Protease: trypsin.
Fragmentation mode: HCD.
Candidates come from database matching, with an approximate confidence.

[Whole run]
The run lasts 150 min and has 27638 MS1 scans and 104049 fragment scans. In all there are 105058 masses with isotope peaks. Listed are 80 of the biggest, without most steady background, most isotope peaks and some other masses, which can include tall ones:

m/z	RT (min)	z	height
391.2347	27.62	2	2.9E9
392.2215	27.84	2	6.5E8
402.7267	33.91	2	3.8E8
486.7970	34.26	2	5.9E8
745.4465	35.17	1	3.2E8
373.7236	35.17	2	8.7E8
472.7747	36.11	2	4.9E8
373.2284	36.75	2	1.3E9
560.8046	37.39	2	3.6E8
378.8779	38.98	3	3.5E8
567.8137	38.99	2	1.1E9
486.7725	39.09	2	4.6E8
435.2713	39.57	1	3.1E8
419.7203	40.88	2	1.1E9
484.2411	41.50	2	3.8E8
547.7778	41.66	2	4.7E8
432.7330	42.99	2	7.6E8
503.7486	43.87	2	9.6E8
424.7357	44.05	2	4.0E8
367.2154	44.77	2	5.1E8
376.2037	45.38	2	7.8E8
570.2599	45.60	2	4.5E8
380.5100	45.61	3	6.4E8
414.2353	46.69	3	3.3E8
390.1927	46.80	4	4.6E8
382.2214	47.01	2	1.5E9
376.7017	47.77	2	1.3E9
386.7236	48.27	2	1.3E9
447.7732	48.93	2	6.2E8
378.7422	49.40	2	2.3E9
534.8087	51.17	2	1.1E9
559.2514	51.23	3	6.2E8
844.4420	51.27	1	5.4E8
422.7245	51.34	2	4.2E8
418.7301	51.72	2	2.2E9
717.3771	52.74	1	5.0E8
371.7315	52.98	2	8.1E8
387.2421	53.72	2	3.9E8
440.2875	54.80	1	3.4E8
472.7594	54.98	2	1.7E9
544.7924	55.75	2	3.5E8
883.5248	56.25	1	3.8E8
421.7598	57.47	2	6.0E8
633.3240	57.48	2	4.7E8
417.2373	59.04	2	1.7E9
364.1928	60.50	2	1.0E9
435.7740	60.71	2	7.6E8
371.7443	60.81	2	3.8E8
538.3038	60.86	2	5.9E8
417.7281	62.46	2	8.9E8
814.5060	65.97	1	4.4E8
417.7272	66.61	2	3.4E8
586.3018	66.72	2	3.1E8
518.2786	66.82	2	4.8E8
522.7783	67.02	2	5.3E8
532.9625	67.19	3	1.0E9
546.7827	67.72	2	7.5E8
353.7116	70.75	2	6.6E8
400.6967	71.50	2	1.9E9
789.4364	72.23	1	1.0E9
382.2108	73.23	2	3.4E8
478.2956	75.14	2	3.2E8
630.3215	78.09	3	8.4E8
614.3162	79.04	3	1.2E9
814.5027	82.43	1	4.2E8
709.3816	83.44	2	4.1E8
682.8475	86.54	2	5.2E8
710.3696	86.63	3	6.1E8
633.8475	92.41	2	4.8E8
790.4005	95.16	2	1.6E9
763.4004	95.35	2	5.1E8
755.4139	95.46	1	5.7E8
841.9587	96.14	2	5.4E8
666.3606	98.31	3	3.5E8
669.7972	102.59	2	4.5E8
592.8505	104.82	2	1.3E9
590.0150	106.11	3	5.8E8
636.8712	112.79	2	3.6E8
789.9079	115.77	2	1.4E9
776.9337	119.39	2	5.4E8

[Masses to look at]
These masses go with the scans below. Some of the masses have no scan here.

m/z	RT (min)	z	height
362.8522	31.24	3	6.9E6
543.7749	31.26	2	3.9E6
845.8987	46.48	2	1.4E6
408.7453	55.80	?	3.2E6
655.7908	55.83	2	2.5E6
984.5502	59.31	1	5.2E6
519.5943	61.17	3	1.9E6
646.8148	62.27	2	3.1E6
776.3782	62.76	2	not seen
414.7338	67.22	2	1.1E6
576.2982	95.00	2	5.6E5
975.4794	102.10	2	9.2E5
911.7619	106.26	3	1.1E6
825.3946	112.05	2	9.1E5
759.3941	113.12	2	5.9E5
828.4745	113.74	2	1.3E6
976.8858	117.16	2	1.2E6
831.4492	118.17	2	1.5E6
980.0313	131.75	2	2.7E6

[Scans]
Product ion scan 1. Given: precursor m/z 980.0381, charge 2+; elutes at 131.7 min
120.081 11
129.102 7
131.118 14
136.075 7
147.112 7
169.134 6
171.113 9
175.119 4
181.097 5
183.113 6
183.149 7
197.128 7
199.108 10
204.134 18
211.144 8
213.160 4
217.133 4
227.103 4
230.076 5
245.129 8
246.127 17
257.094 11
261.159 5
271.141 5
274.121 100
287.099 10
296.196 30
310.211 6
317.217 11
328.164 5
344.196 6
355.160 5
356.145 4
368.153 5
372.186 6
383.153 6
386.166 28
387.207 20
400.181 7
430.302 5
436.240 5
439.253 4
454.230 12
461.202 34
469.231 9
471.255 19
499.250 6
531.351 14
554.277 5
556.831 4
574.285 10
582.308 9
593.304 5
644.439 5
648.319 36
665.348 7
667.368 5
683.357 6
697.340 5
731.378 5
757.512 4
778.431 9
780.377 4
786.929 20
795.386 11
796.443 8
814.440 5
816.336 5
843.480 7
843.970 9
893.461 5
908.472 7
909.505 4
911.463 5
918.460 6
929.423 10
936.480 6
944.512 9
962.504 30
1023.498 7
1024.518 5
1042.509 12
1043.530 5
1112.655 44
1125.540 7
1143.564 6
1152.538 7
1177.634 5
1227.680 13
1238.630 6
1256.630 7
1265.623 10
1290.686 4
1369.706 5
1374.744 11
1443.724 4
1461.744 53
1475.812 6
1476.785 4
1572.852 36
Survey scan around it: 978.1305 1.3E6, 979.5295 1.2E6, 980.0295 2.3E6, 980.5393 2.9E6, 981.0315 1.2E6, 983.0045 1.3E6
Explained peaks:
ion	m/z
b2	274.121
y10	1112.655
y14	1572.852
int(PTFD)	461.202
y14++	786.929
b3	387.207
y2	204.134
a2	246.127
y5	531.351
y11	1227.680
y12	1374.744
imm(F)	120.081
y3	317.217
int(PEELI)	582.308
int(PEEL)	469.231
y1	147.112
y1-H2O	129.102
y15++	843.480
int(PEELIT)	683.357
y13	1475.812
y4	430.302
y6	644.439
int(PEE)	356.145
y10++	556.831
y7	757.512
Sequence: IC[Carbamidomethyl]LPTFDPEELITLIGK
Probability correct: 90%

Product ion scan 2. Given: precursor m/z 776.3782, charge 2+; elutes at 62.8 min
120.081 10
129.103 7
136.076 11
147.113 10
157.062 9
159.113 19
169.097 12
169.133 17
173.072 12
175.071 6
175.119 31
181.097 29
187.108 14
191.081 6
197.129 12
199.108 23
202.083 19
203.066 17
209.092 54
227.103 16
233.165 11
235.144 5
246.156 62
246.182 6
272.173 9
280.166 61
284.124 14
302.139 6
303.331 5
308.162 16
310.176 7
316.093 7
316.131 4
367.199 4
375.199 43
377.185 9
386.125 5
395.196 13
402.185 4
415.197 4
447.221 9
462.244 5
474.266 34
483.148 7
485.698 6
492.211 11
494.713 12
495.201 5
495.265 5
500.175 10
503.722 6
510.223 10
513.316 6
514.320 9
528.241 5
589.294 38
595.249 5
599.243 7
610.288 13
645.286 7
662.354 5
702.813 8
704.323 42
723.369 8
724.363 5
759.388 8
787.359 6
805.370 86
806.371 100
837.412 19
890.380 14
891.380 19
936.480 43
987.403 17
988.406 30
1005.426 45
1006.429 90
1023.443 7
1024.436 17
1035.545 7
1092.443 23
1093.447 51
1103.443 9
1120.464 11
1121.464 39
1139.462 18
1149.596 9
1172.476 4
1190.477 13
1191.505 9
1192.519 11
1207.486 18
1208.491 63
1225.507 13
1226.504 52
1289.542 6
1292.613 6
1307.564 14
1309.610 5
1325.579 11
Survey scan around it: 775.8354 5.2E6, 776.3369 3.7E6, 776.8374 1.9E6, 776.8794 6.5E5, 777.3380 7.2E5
Explained peaks:
ion	m/z
y8	936.480
b2	202.083
y7	837.412
y5	610.288
imm(Y)	136.076
y1	147.113
b5-NH3	500.175
y10	1149.596
y6	723.369
y9	1035.545
y2	310.176
y1-H2O	129.103
b6-NH3	599.243
y4	495.265
b4-NH3	386.125
Sequence: SNSNNVVNIDNAYK
Probability correct: 90%

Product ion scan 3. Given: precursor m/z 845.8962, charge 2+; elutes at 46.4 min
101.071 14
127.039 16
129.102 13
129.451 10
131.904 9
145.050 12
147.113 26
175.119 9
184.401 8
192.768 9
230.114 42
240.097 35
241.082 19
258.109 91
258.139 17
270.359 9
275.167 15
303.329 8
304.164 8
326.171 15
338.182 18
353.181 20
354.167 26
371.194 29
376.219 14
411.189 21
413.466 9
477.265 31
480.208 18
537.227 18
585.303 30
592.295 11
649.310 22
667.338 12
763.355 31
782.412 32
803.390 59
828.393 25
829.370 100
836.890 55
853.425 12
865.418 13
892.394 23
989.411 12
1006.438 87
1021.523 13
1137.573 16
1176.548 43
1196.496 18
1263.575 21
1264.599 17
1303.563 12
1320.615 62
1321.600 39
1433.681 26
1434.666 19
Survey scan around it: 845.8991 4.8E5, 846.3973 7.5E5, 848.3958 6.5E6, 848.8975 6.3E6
Explained peaks:
ion	m/z
b2	258.109
y9	1006.438
y13	1320.615
prec-H2O++	836.890
y11	1176.548
a2	230.114
b2-H2O	240.097
y4	477.265
y7	763.355
b3	371.194
b3-NH3	354.167
y14	1433.681
y1	147.113
y8	892.394
y6	649.310
b4-NH3	411.189
y12	1263.575
b3-H2O	353.181
b2-NH3	241.082
b12-H2O	1196.496
y2	275.167
y3	376.219
a1	101.071
y1-H2O	129.102
y13-NH3	1303.563
y9-NH3	989.411
b7-H2O	667.338
y5	592.295
Sequence: QEIGSGINENGDTTQK
Probability correct: 99%

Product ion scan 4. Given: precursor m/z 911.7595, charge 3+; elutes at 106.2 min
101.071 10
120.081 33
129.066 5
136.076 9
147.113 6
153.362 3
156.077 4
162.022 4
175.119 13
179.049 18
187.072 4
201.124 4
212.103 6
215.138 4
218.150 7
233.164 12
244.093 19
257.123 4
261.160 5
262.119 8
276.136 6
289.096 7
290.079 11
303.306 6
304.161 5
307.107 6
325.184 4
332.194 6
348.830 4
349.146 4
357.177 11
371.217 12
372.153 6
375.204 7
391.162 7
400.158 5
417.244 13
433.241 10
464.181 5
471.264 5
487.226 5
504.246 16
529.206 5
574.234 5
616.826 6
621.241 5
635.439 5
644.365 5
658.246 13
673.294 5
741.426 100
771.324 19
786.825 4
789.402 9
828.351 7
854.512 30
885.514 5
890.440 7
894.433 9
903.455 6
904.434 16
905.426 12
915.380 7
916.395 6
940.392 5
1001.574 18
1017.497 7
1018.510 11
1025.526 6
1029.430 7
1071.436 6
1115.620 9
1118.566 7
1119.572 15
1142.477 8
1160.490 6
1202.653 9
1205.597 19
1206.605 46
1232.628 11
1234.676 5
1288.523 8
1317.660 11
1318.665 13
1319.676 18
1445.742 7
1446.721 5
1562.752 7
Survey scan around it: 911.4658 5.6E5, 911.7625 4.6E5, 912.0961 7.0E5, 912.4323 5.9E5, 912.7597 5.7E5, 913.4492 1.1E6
Explained peaks:
ion	m/z
y6	741.426
imm(F)	120.081
y7	854.512
int(GAD)	244.093
b6	771.324
y8	1001.574
y11 2nd isotope	1319.676
y11 isotope	1318.665
y1	175.119
b5	658.246
y3	417.244
y6++	371.217
int(FL-CO)	233.164
y11	1317.660
imm(Q)	101.071
y9	1115.620
y10	1202.653
b11-H2O	1142.477
int(NF)	262.119
b12	1288.523
y13	1445.742
b7	828.351
b8	915.380
int(NFL)	375.204
int(QGAD)	372.153
int(PN)	212.103
b11	1160.490
b10-H2O	1071.436
int(FL)	261.160
b13++	673.294
b3	400.158
b4	529.206
int(GA)	129.066
int(DSNF)	464.181
b18++	940.392
y5	644.365
y2	304.161
int(AQG)	257.123
int(AD)	187.072
int(LPN)	325.184
Sequence: FDHEEIGSSSAQGADSNFLPNILER
Probability correct: 99%

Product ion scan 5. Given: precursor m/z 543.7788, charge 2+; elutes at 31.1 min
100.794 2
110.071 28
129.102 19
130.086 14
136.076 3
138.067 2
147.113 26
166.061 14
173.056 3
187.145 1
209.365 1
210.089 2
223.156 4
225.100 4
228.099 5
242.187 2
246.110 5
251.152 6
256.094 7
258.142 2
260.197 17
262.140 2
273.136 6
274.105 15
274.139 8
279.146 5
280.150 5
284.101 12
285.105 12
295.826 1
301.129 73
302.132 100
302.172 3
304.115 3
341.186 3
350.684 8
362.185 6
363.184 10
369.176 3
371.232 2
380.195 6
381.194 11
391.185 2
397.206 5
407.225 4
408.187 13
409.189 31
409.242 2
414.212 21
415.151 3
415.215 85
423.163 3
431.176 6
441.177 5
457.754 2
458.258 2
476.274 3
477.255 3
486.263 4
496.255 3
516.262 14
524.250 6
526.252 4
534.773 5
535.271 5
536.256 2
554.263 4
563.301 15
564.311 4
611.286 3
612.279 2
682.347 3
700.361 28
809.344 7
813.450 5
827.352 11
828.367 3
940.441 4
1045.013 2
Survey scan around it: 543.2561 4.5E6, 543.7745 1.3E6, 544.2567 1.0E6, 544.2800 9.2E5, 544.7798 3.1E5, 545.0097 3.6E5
Explained peaks:
ion	m/z
imm(H)	110.071
y6	700.361
y1	147.113
y1-H2O	129.102
y2	260.197
y5	563.301
b3	274.105
y1-NH3	130.086
b8	827.352
y6++	350.684
b3-H2O	256.094
b8-H2O	809.344
b5	524.250
int(HSSE)	441.177
prec-NH3++	535.271
prec-H2O++	534.773
y7	813.450
a3	246.110
y9++	486.263
b9	940.441
y7++	407.225
y9-H2O++	477.255
int(SSE)	304.115
a5	496.255
b2	173.056
y6-H2O	682.347
y4	476.274
b4-H2O	369.176
b6	611.286
y2-H2O	242.187
y4-H2O	458.258
y3-H2O	371.232
y8++	457.754
Sequence: DGTIHSSELK
Probability correct: 90%

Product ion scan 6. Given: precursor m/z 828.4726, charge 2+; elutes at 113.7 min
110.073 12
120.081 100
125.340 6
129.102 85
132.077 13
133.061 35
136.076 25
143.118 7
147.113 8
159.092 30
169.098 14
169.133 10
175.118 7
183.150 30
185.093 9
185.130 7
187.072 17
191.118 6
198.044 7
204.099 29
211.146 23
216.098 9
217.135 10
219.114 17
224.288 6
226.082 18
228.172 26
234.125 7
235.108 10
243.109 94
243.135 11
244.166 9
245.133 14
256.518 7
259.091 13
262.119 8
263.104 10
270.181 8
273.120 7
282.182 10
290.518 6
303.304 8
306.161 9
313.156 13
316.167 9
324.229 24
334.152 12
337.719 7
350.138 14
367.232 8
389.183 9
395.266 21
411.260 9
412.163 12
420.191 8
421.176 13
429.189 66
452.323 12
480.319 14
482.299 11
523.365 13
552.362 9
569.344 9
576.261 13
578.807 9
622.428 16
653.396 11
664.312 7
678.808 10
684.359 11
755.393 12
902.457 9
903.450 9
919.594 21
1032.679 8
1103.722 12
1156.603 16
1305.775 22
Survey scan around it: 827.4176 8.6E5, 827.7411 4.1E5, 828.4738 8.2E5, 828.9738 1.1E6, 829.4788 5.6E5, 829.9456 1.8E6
Explained peaks:
ion	m/z
imm(F)	120.081
y1	133.061
y2	204.099
b2	228.172
int(PII)	324.229
b2-NH3	211.146
b13	1305.775
b9	919.594
int(PIIA)	395.266
y2-NH3	187.072
b6	622.428
int(SDF)	350.138
b11	1103.722
int(KPII)	452.323
b13++	653.396
int(PSILA)	482.299
int(IAP)	282.182
b11++	552.362
int(PSIL)	411.260
b10	1032.679
Sequence: VKPIIAPSILASDFAN
Probability correct: 99%

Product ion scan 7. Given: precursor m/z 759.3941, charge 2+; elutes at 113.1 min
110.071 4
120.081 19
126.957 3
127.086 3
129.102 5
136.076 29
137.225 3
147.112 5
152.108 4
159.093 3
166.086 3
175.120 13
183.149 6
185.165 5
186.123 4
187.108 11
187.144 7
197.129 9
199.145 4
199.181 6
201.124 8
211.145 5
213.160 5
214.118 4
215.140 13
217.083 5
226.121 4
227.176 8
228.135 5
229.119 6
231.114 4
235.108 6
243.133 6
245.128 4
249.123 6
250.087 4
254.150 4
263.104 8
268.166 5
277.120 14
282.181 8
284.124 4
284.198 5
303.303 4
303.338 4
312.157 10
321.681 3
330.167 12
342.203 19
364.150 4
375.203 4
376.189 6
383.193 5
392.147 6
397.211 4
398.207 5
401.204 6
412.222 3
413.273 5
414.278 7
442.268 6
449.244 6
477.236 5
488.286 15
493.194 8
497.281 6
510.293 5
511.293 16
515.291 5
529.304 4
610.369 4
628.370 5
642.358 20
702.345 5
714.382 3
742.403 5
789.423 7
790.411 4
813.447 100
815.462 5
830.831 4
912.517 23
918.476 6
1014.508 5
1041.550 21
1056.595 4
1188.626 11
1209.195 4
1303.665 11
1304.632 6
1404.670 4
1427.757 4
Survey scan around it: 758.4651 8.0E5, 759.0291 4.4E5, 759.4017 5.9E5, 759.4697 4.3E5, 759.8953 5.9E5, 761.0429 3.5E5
Explained peaks:
ion	m/z
y7	813.447
y8	912.517
y9	1041.550
imm(F)	120.081
y4	488.286
b2	215.140
y1	175.120
b3	330.167
y11	1303.665
y10	1188.626
b3-H2O	312.157
b2-H2O	197.129
int(TDFE)	493.194
a2	187.144
int(FEV)	376.189
a4	449.244
int(DFE)	392.147
int(PIDAL)	510.293
b4	477.236
int(TDF)	364.150
int(PIDA)	397.211
Sequence: LTDFEVPIDALER
Probability correct: 99%

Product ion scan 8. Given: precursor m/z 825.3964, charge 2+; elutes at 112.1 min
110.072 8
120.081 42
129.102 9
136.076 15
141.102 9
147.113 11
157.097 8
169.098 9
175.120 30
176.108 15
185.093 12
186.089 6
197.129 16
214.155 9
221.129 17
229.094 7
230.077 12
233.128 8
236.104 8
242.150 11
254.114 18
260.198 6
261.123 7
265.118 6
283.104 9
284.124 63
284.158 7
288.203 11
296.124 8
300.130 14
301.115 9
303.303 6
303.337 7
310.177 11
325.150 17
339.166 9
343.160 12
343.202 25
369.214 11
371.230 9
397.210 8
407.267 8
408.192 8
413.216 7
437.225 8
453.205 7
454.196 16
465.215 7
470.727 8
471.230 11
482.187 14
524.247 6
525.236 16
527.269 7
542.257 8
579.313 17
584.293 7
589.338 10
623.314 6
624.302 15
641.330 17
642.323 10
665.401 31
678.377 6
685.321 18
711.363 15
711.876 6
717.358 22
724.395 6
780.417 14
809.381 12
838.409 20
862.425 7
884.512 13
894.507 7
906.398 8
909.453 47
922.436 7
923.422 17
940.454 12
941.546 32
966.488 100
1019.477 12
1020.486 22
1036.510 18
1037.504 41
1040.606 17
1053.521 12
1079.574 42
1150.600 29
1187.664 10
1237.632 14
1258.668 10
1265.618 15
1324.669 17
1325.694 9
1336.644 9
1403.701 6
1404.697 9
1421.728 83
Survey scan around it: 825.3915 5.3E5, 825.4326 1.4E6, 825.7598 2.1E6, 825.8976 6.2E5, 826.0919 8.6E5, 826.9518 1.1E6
Explained peaks:
ion	m/z
int(PAD)	284.124
y8	909.453
imm(F)	120.081
y9	1037.504
y10	1150.600
y13++	717.358
y9-NH3	1020.486
y7	838.409
y5	579.313
y11-H2O++	624.302
y11	1265.618
b5-H2O	482.187
y1	147.113
y1-H2O	129.102
y12	1336.644
int(PADI)	397.210
b3-H2O	296.124
y3	407.267
y6	678.377
y2	260.198
Sequence: ESPADIQAC[Carbamidomethyl]VGDFLK
Probability correct: 99%

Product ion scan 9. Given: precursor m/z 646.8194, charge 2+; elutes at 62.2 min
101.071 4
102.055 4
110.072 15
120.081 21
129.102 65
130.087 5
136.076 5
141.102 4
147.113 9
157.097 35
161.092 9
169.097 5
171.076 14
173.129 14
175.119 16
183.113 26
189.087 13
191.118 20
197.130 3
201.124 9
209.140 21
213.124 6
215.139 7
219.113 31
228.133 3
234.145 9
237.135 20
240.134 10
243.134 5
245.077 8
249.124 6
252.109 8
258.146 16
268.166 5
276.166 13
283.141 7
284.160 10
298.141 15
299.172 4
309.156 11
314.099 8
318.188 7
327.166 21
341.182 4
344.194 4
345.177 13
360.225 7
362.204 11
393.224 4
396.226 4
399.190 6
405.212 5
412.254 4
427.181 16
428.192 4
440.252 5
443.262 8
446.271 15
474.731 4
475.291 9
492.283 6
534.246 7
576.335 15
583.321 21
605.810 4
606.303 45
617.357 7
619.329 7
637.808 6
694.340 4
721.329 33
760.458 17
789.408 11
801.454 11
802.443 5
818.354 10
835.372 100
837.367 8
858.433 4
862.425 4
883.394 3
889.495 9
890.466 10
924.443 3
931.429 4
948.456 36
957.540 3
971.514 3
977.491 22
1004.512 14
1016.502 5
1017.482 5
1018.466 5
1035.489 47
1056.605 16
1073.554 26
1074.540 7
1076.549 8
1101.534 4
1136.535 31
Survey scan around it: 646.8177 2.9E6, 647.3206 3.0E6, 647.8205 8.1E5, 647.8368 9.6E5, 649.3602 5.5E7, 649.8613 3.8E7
Explained peaks:
ion	m/z
y7	835.372
a2	129.102
y9	1035.489
y5	606.303
y8	948.456
b2	157.097
y6	721.329
y10	1136.535
int(VT-H2O)	183.113
b4-H2O	327.166
b3	258.146
y1	175.119
y4	446.271
int(TS-H2O)	171.076
int(VT-CO)	173.129
int(TS)	189.087
y2	276.166
b4	345.177
b3-H2O	240.134
y7-NH3	818.354
int(VT)	201.124
int(TS-CO)	161.092
int(LT)	215.139
prec-H2O++	637.808
b5-H2O	440.252
y9-NH3	1018.466
y8-NH3	931.429
y8++	474.731
int(LN)	228.133
int(LT-H2O)	197.130
Sequence: GVTSLNDC[Carbamidomethyl]GLTR
Probability correct: 99%

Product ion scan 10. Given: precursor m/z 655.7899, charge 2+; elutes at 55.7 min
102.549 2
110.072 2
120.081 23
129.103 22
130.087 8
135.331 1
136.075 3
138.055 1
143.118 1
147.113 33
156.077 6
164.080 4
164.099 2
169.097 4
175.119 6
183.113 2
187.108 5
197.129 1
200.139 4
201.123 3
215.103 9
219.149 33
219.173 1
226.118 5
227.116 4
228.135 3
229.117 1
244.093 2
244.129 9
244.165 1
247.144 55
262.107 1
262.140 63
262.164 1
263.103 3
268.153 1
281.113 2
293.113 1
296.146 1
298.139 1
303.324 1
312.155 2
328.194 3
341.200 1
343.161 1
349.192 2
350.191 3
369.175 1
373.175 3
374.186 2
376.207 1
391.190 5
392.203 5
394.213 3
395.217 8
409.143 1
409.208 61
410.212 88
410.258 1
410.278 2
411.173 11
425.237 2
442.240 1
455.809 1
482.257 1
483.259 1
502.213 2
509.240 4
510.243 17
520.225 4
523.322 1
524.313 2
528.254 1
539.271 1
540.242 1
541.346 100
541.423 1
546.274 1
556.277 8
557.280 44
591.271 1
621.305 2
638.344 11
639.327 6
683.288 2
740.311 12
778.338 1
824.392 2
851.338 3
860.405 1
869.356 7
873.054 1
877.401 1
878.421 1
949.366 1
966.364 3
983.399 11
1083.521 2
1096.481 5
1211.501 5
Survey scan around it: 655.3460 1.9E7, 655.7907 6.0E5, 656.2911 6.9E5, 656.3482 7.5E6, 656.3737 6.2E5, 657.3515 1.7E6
Explained peaks:
ion	m/z
y2	262.140
y1	147.113
y1-H2O	129.103
y6	740.311
y8	983.399
b2	215.103
y2-H2O	244.129
y1-NH3	130.087
y7	869.356
y10	1211.501
y9	1096.481
a2	187.108
y4	520.225
y3-H2O	373.175
y7-H2O	851.338
y8-NH3	966.364
imm(Y)	136.075
y4-H2O	502.213
y5	683.288
int(DLN)	343.161
Sequence: VDLNEGYEEDK
Probability correct: 99%

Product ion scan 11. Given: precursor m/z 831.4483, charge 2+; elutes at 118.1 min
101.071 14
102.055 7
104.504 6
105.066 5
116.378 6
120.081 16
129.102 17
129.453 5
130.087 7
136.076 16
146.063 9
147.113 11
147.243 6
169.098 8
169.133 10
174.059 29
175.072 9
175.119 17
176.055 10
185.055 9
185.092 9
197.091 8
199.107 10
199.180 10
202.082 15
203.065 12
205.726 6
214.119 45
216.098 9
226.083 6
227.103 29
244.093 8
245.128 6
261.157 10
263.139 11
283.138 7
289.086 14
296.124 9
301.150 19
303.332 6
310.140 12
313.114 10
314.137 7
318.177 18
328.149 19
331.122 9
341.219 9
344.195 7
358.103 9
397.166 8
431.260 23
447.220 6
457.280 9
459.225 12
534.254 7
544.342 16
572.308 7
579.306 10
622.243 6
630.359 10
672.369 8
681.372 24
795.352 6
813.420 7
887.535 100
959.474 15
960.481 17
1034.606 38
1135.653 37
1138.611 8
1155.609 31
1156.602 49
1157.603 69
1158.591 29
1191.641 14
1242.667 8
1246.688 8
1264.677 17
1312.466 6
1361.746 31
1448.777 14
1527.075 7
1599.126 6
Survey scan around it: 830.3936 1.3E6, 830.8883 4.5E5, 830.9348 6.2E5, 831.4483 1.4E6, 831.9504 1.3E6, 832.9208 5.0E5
Explained peaks:
ion	m/z
y8	887.535
b2	214.119
y9	1034.606
y10	1135.653
y12	1361.746
y12++	681.372
y4	431.260
int(PET)	328.149
b3	301.150
y3	318.177
y1-H2O	129.102
y11	1264.677
y5	544.342
imm(F)	120.081
y13	1448.777
int(PET-H2O)	310.140
y1	147.113
y2	261.157
int(PFVI)	457.280
int(SPE-H2O)	296.124
y12-H2O++	672.369
b2-NH3	197.091
y11-H2O	1246.688
imm(E)	102.055
y1-NH3	130.087
int(SPE)	314.137
int(PFV)	344.195
b3-H2O	283.138
Sequence: VNSPETFPFVILGNK
Probability correct: 99%

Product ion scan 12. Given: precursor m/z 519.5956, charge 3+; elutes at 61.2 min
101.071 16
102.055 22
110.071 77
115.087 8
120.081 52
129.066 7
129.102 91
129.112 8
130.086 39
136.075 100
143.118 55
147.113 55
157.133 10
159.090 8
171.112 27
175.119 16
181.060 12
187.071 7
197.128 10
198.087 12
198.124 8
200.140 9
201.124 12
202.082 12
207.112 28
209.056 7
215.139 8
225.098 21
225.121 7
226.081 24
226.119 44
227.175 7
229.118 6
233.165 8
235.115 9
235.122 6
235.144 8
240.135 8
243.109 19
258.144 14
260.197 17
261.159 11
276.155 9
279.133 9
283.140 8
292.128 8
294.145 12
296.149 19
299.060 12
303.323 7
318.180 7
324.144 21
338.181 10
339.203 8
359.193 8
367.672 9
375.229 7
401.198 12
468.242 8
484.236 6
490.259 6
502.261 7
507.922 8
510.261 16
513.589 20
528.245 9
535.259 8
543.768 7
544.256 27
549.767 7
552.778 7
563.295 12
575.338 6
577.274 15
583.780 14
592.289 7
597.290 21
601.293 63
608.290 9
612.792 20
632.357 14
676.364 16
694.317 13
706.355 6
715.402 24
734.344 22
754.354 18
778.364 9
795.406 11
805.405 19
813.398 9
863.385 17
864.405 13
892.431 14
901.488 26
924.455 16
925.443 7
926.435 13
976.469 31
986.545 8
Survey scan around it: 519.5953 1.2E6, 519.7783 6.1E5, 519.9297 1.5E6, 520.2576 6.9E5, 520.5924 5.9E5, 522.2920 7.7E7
Explained peaks:
ion	m/z
y1-H2O	129.102
imm(H)	110.071
y10++	601.293
y1	147.113
imm(F)	120.081
y1-NH3	130.086
y8	976.469
y9-NH3++	544.256
b2-NH3	226.081
imm(E)	102.055
y6	734.344
b2-H2O	225.098
y5	597.290
prec-H2O+++	513.589
b2	243.109
b7-H2O	805.405
y7	863.385
a1	101.071
y4	510.261
y2-H2O	258.144
b5-H2O	563.295
y10+++	401.198
b3-H2O	338.181
y2	276.155
y6++	367.672
int(LPQ)	339.203
int(PQLE)	468.242
y9-H2O++	543.768
y10-H2O++	592.289
y9++	552.778
y12-NH3++	706.355
Sequence: QNLPQLEHSSFEK
Probability correct: 99%

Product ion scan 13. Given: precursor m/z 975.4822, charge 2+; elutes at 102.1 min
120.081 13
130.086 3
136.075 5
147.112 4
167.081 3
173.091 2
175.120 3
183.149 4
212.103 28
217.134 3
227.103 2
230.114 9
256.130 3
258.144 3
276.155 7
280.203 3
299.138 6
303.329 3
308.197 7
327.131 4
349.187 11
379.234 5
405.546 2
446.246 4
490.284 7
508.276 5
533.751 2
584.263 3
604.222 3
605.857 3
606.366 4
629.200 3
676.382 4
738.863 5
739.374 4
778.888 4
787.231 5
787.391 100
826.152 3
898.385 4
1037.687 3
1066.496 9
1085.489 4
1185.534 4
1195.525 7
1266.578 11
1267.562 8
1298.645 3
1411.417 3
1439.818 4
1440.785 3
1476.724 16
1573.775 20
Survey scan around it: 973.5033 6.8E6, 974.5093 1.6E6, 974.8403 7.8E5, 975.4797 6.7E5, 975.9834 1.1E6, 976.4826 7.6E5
Explained peaks:
ion	m/z
y15++	787.391
b3-H2O	212.103
y15	1573.775
y14	1476.724
imm(F)	120.081
y12	1266.578
y10	1066.496
b3	230.114
y2	276.155
int(PPI)	308.197
y4	490.284
y14++	738.863
int(PPIA)	379.234
int(PPIAE)	508.276
y1	147.112
y15-NH3++	778.888
y6	676.382
y2-H2O	258.144
y1-NH3	130.086
y10++	533.751
Sequence: ASAFPPIAEGSMDSVTIEK
Probability correct: 99%

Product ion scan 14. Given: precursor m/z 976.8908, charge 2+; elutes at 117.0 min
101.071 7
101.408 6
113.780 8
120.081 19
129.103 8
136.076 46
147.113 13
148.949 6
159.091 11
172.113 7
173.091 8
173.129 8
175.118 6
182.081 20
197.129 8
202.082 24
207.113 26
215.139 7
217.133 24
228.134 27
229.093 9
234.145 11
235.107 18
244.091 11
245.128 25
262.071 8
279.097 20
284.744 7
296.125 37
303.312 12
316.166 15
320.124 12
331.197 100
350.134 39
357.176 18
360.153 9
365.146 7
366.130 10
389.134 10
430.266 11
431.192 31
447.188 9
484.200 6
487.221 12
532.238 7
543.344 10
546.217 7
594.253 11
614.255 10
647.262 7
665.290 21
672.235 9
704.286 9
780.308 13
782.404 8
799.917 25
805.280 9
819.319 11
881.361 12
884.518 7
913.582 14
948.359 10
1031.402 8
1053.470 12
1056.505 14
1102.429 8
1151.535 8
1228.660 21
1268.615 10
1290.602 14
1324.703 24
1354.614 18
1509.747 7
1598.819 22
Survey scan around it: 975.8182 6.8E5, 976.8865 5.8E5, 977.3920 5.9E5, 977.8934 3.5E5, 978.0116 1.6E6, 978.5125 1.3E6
Explained peaks:
ion	m/z
imm(Y)	136.076
b3	350.134
y2	296.125
int(DPFA)	431.192
a2	207.113
b6	665.290
y2-NH3	279.097
y1	182.081
imm(F)	120.081
b2	235.107
int(PFA)	316.166
b7	780.308
b8	881.361
b5	594.253
y3-NH3	366.130
int(FDP)	360.153
b4	447.188
y3-H2O	365.146
int(PFADT)	532.238
y4	484.200
Sequence: SFDPFADTGDDETATSNY
Probability correct: 99%

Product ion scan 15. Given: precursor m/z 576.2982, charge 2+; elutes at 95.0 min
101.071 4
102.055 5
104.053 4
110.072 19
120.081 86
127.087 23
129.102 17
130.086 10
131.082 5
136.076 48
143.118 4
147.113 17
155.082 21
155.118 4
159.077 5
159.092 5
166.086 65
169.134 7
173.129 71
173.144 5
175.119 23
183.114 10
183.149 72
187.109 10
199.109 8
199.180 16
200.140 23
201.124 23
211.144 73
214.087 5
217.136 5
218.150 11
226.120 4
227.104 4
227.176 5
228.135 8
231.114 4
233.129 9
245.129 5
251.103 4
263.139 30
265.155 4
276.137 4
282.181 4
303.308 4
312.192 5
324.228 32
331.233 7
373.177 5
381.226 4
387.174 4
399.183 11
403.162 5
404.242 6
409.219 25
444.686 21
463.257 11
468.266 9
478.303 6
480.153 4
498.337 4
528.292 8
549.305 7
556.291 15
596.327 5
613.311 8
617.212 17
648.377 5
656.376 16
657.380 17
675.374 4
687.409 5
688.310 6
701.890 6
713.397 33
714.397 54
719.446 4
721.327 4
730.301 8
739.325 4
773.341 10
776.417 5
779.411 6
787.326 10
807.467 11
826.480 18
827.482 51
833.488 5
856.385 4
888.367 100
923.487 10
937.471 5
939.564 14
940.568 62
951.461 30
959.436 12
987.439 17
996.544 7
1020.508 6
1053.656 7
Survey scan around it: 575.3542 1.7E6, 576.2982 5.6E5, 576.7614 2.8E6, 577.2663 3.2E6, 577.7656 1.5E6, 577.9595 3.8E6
Explained peaks:
ion	m/z
a2	173.129
y9	951.461
b2	201.124
y1	147.113
y1-H2O	129.102
b2-H2O	183.114
y1-NH3	130.086
y5	549.305
y7	779.411
b4	373.177
y6	648.377
imm(M)	104.053
Sequence: SLGDMVMATVK
Probability correct: 60%
Alternative assignments: none of these, 40%

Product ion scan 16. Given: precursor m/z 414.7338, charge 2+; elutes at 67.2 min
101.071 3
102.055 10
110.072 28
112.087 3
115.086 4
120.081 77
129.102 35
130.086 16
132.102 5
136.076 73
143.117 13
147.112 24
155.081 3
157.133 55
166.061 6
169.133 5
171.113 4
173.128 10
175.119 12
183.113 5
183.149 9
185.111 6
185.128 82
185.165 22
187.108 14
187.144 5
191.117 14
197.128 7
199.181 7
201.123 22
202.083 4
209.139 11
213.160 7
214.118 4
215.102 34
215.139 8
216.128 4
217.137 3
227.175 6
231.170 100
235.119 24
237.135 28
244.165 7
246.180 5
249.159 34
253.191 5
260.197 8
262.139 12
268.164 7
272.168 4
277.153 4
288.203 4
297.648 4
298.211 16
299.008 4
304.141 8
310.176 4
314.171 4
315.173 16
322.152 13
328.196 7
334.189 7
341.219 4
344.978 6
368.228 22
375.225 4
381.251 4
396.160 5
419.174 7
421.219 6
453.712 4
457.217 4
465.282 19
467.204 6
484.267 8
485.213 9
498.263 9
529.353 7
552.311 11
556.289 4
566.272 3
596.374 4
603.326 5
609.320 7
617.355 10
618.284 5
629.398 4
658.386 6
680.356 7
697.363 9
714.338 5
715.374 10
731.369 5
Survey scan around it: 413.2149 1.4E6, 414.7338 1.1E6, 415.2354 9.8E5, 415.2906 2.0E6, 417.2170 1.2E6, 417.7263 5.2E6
Explained peaks:
ion	m/z
y2	231.170
imm(Y)	136.076
a2	249.159
imm(H)	110.072
y3	368.228
y4	465.282
int(SPH)	322.152
y5	552.311
y6	715.374
int(YSPH)	485.213
b6	697.363
int(SPH-H2O)	304.141
y2-H2O	213.160
int(PHV)	334.189
int(SPHV)	421.219
y1	132.102
b2	277.153
Sequence: IYSPHVL
Probability correct: 99%

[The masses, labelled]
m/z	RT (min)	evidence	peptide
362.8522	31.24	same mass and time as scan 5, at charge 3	DGTIHSSELK
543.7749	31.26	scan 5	DGTIHSSELK
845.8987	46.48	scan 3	QEIGSGINENGDTTQK
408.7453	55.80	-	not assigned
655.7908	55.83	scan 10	VDLNEGYEEDK
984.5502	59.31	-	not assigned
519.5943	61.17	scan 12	QNLPQLEHSSFEK
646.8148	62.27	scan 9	GVTSLNDC[Carbamidomethyl]GLTR
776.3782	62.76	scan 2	SNSNNVVNIDNAYK
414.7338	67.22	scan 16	IYSPHVL
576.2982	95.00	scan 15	SLGDMVMATVK (uncertain)
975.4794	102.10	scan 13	ASAFPPIAEGSMDSVTIEK
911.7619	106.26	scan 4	FDHEEIGSSSAQGADSNFLPNILER
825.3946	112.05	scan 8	ESPADIQAC[Carbamidomethyl]VGDFLK
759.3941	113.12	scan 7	LTDFEVPIDALER
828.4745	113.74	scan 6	VKPIIAPSILASDFAN
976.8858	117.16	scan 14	SFDPFADTGDDETATSNY
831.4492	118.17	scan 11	VNSPETFPFVILGNK
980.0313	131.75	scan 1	IC[Carbamidomethyl]LPTFDPEELITLIGK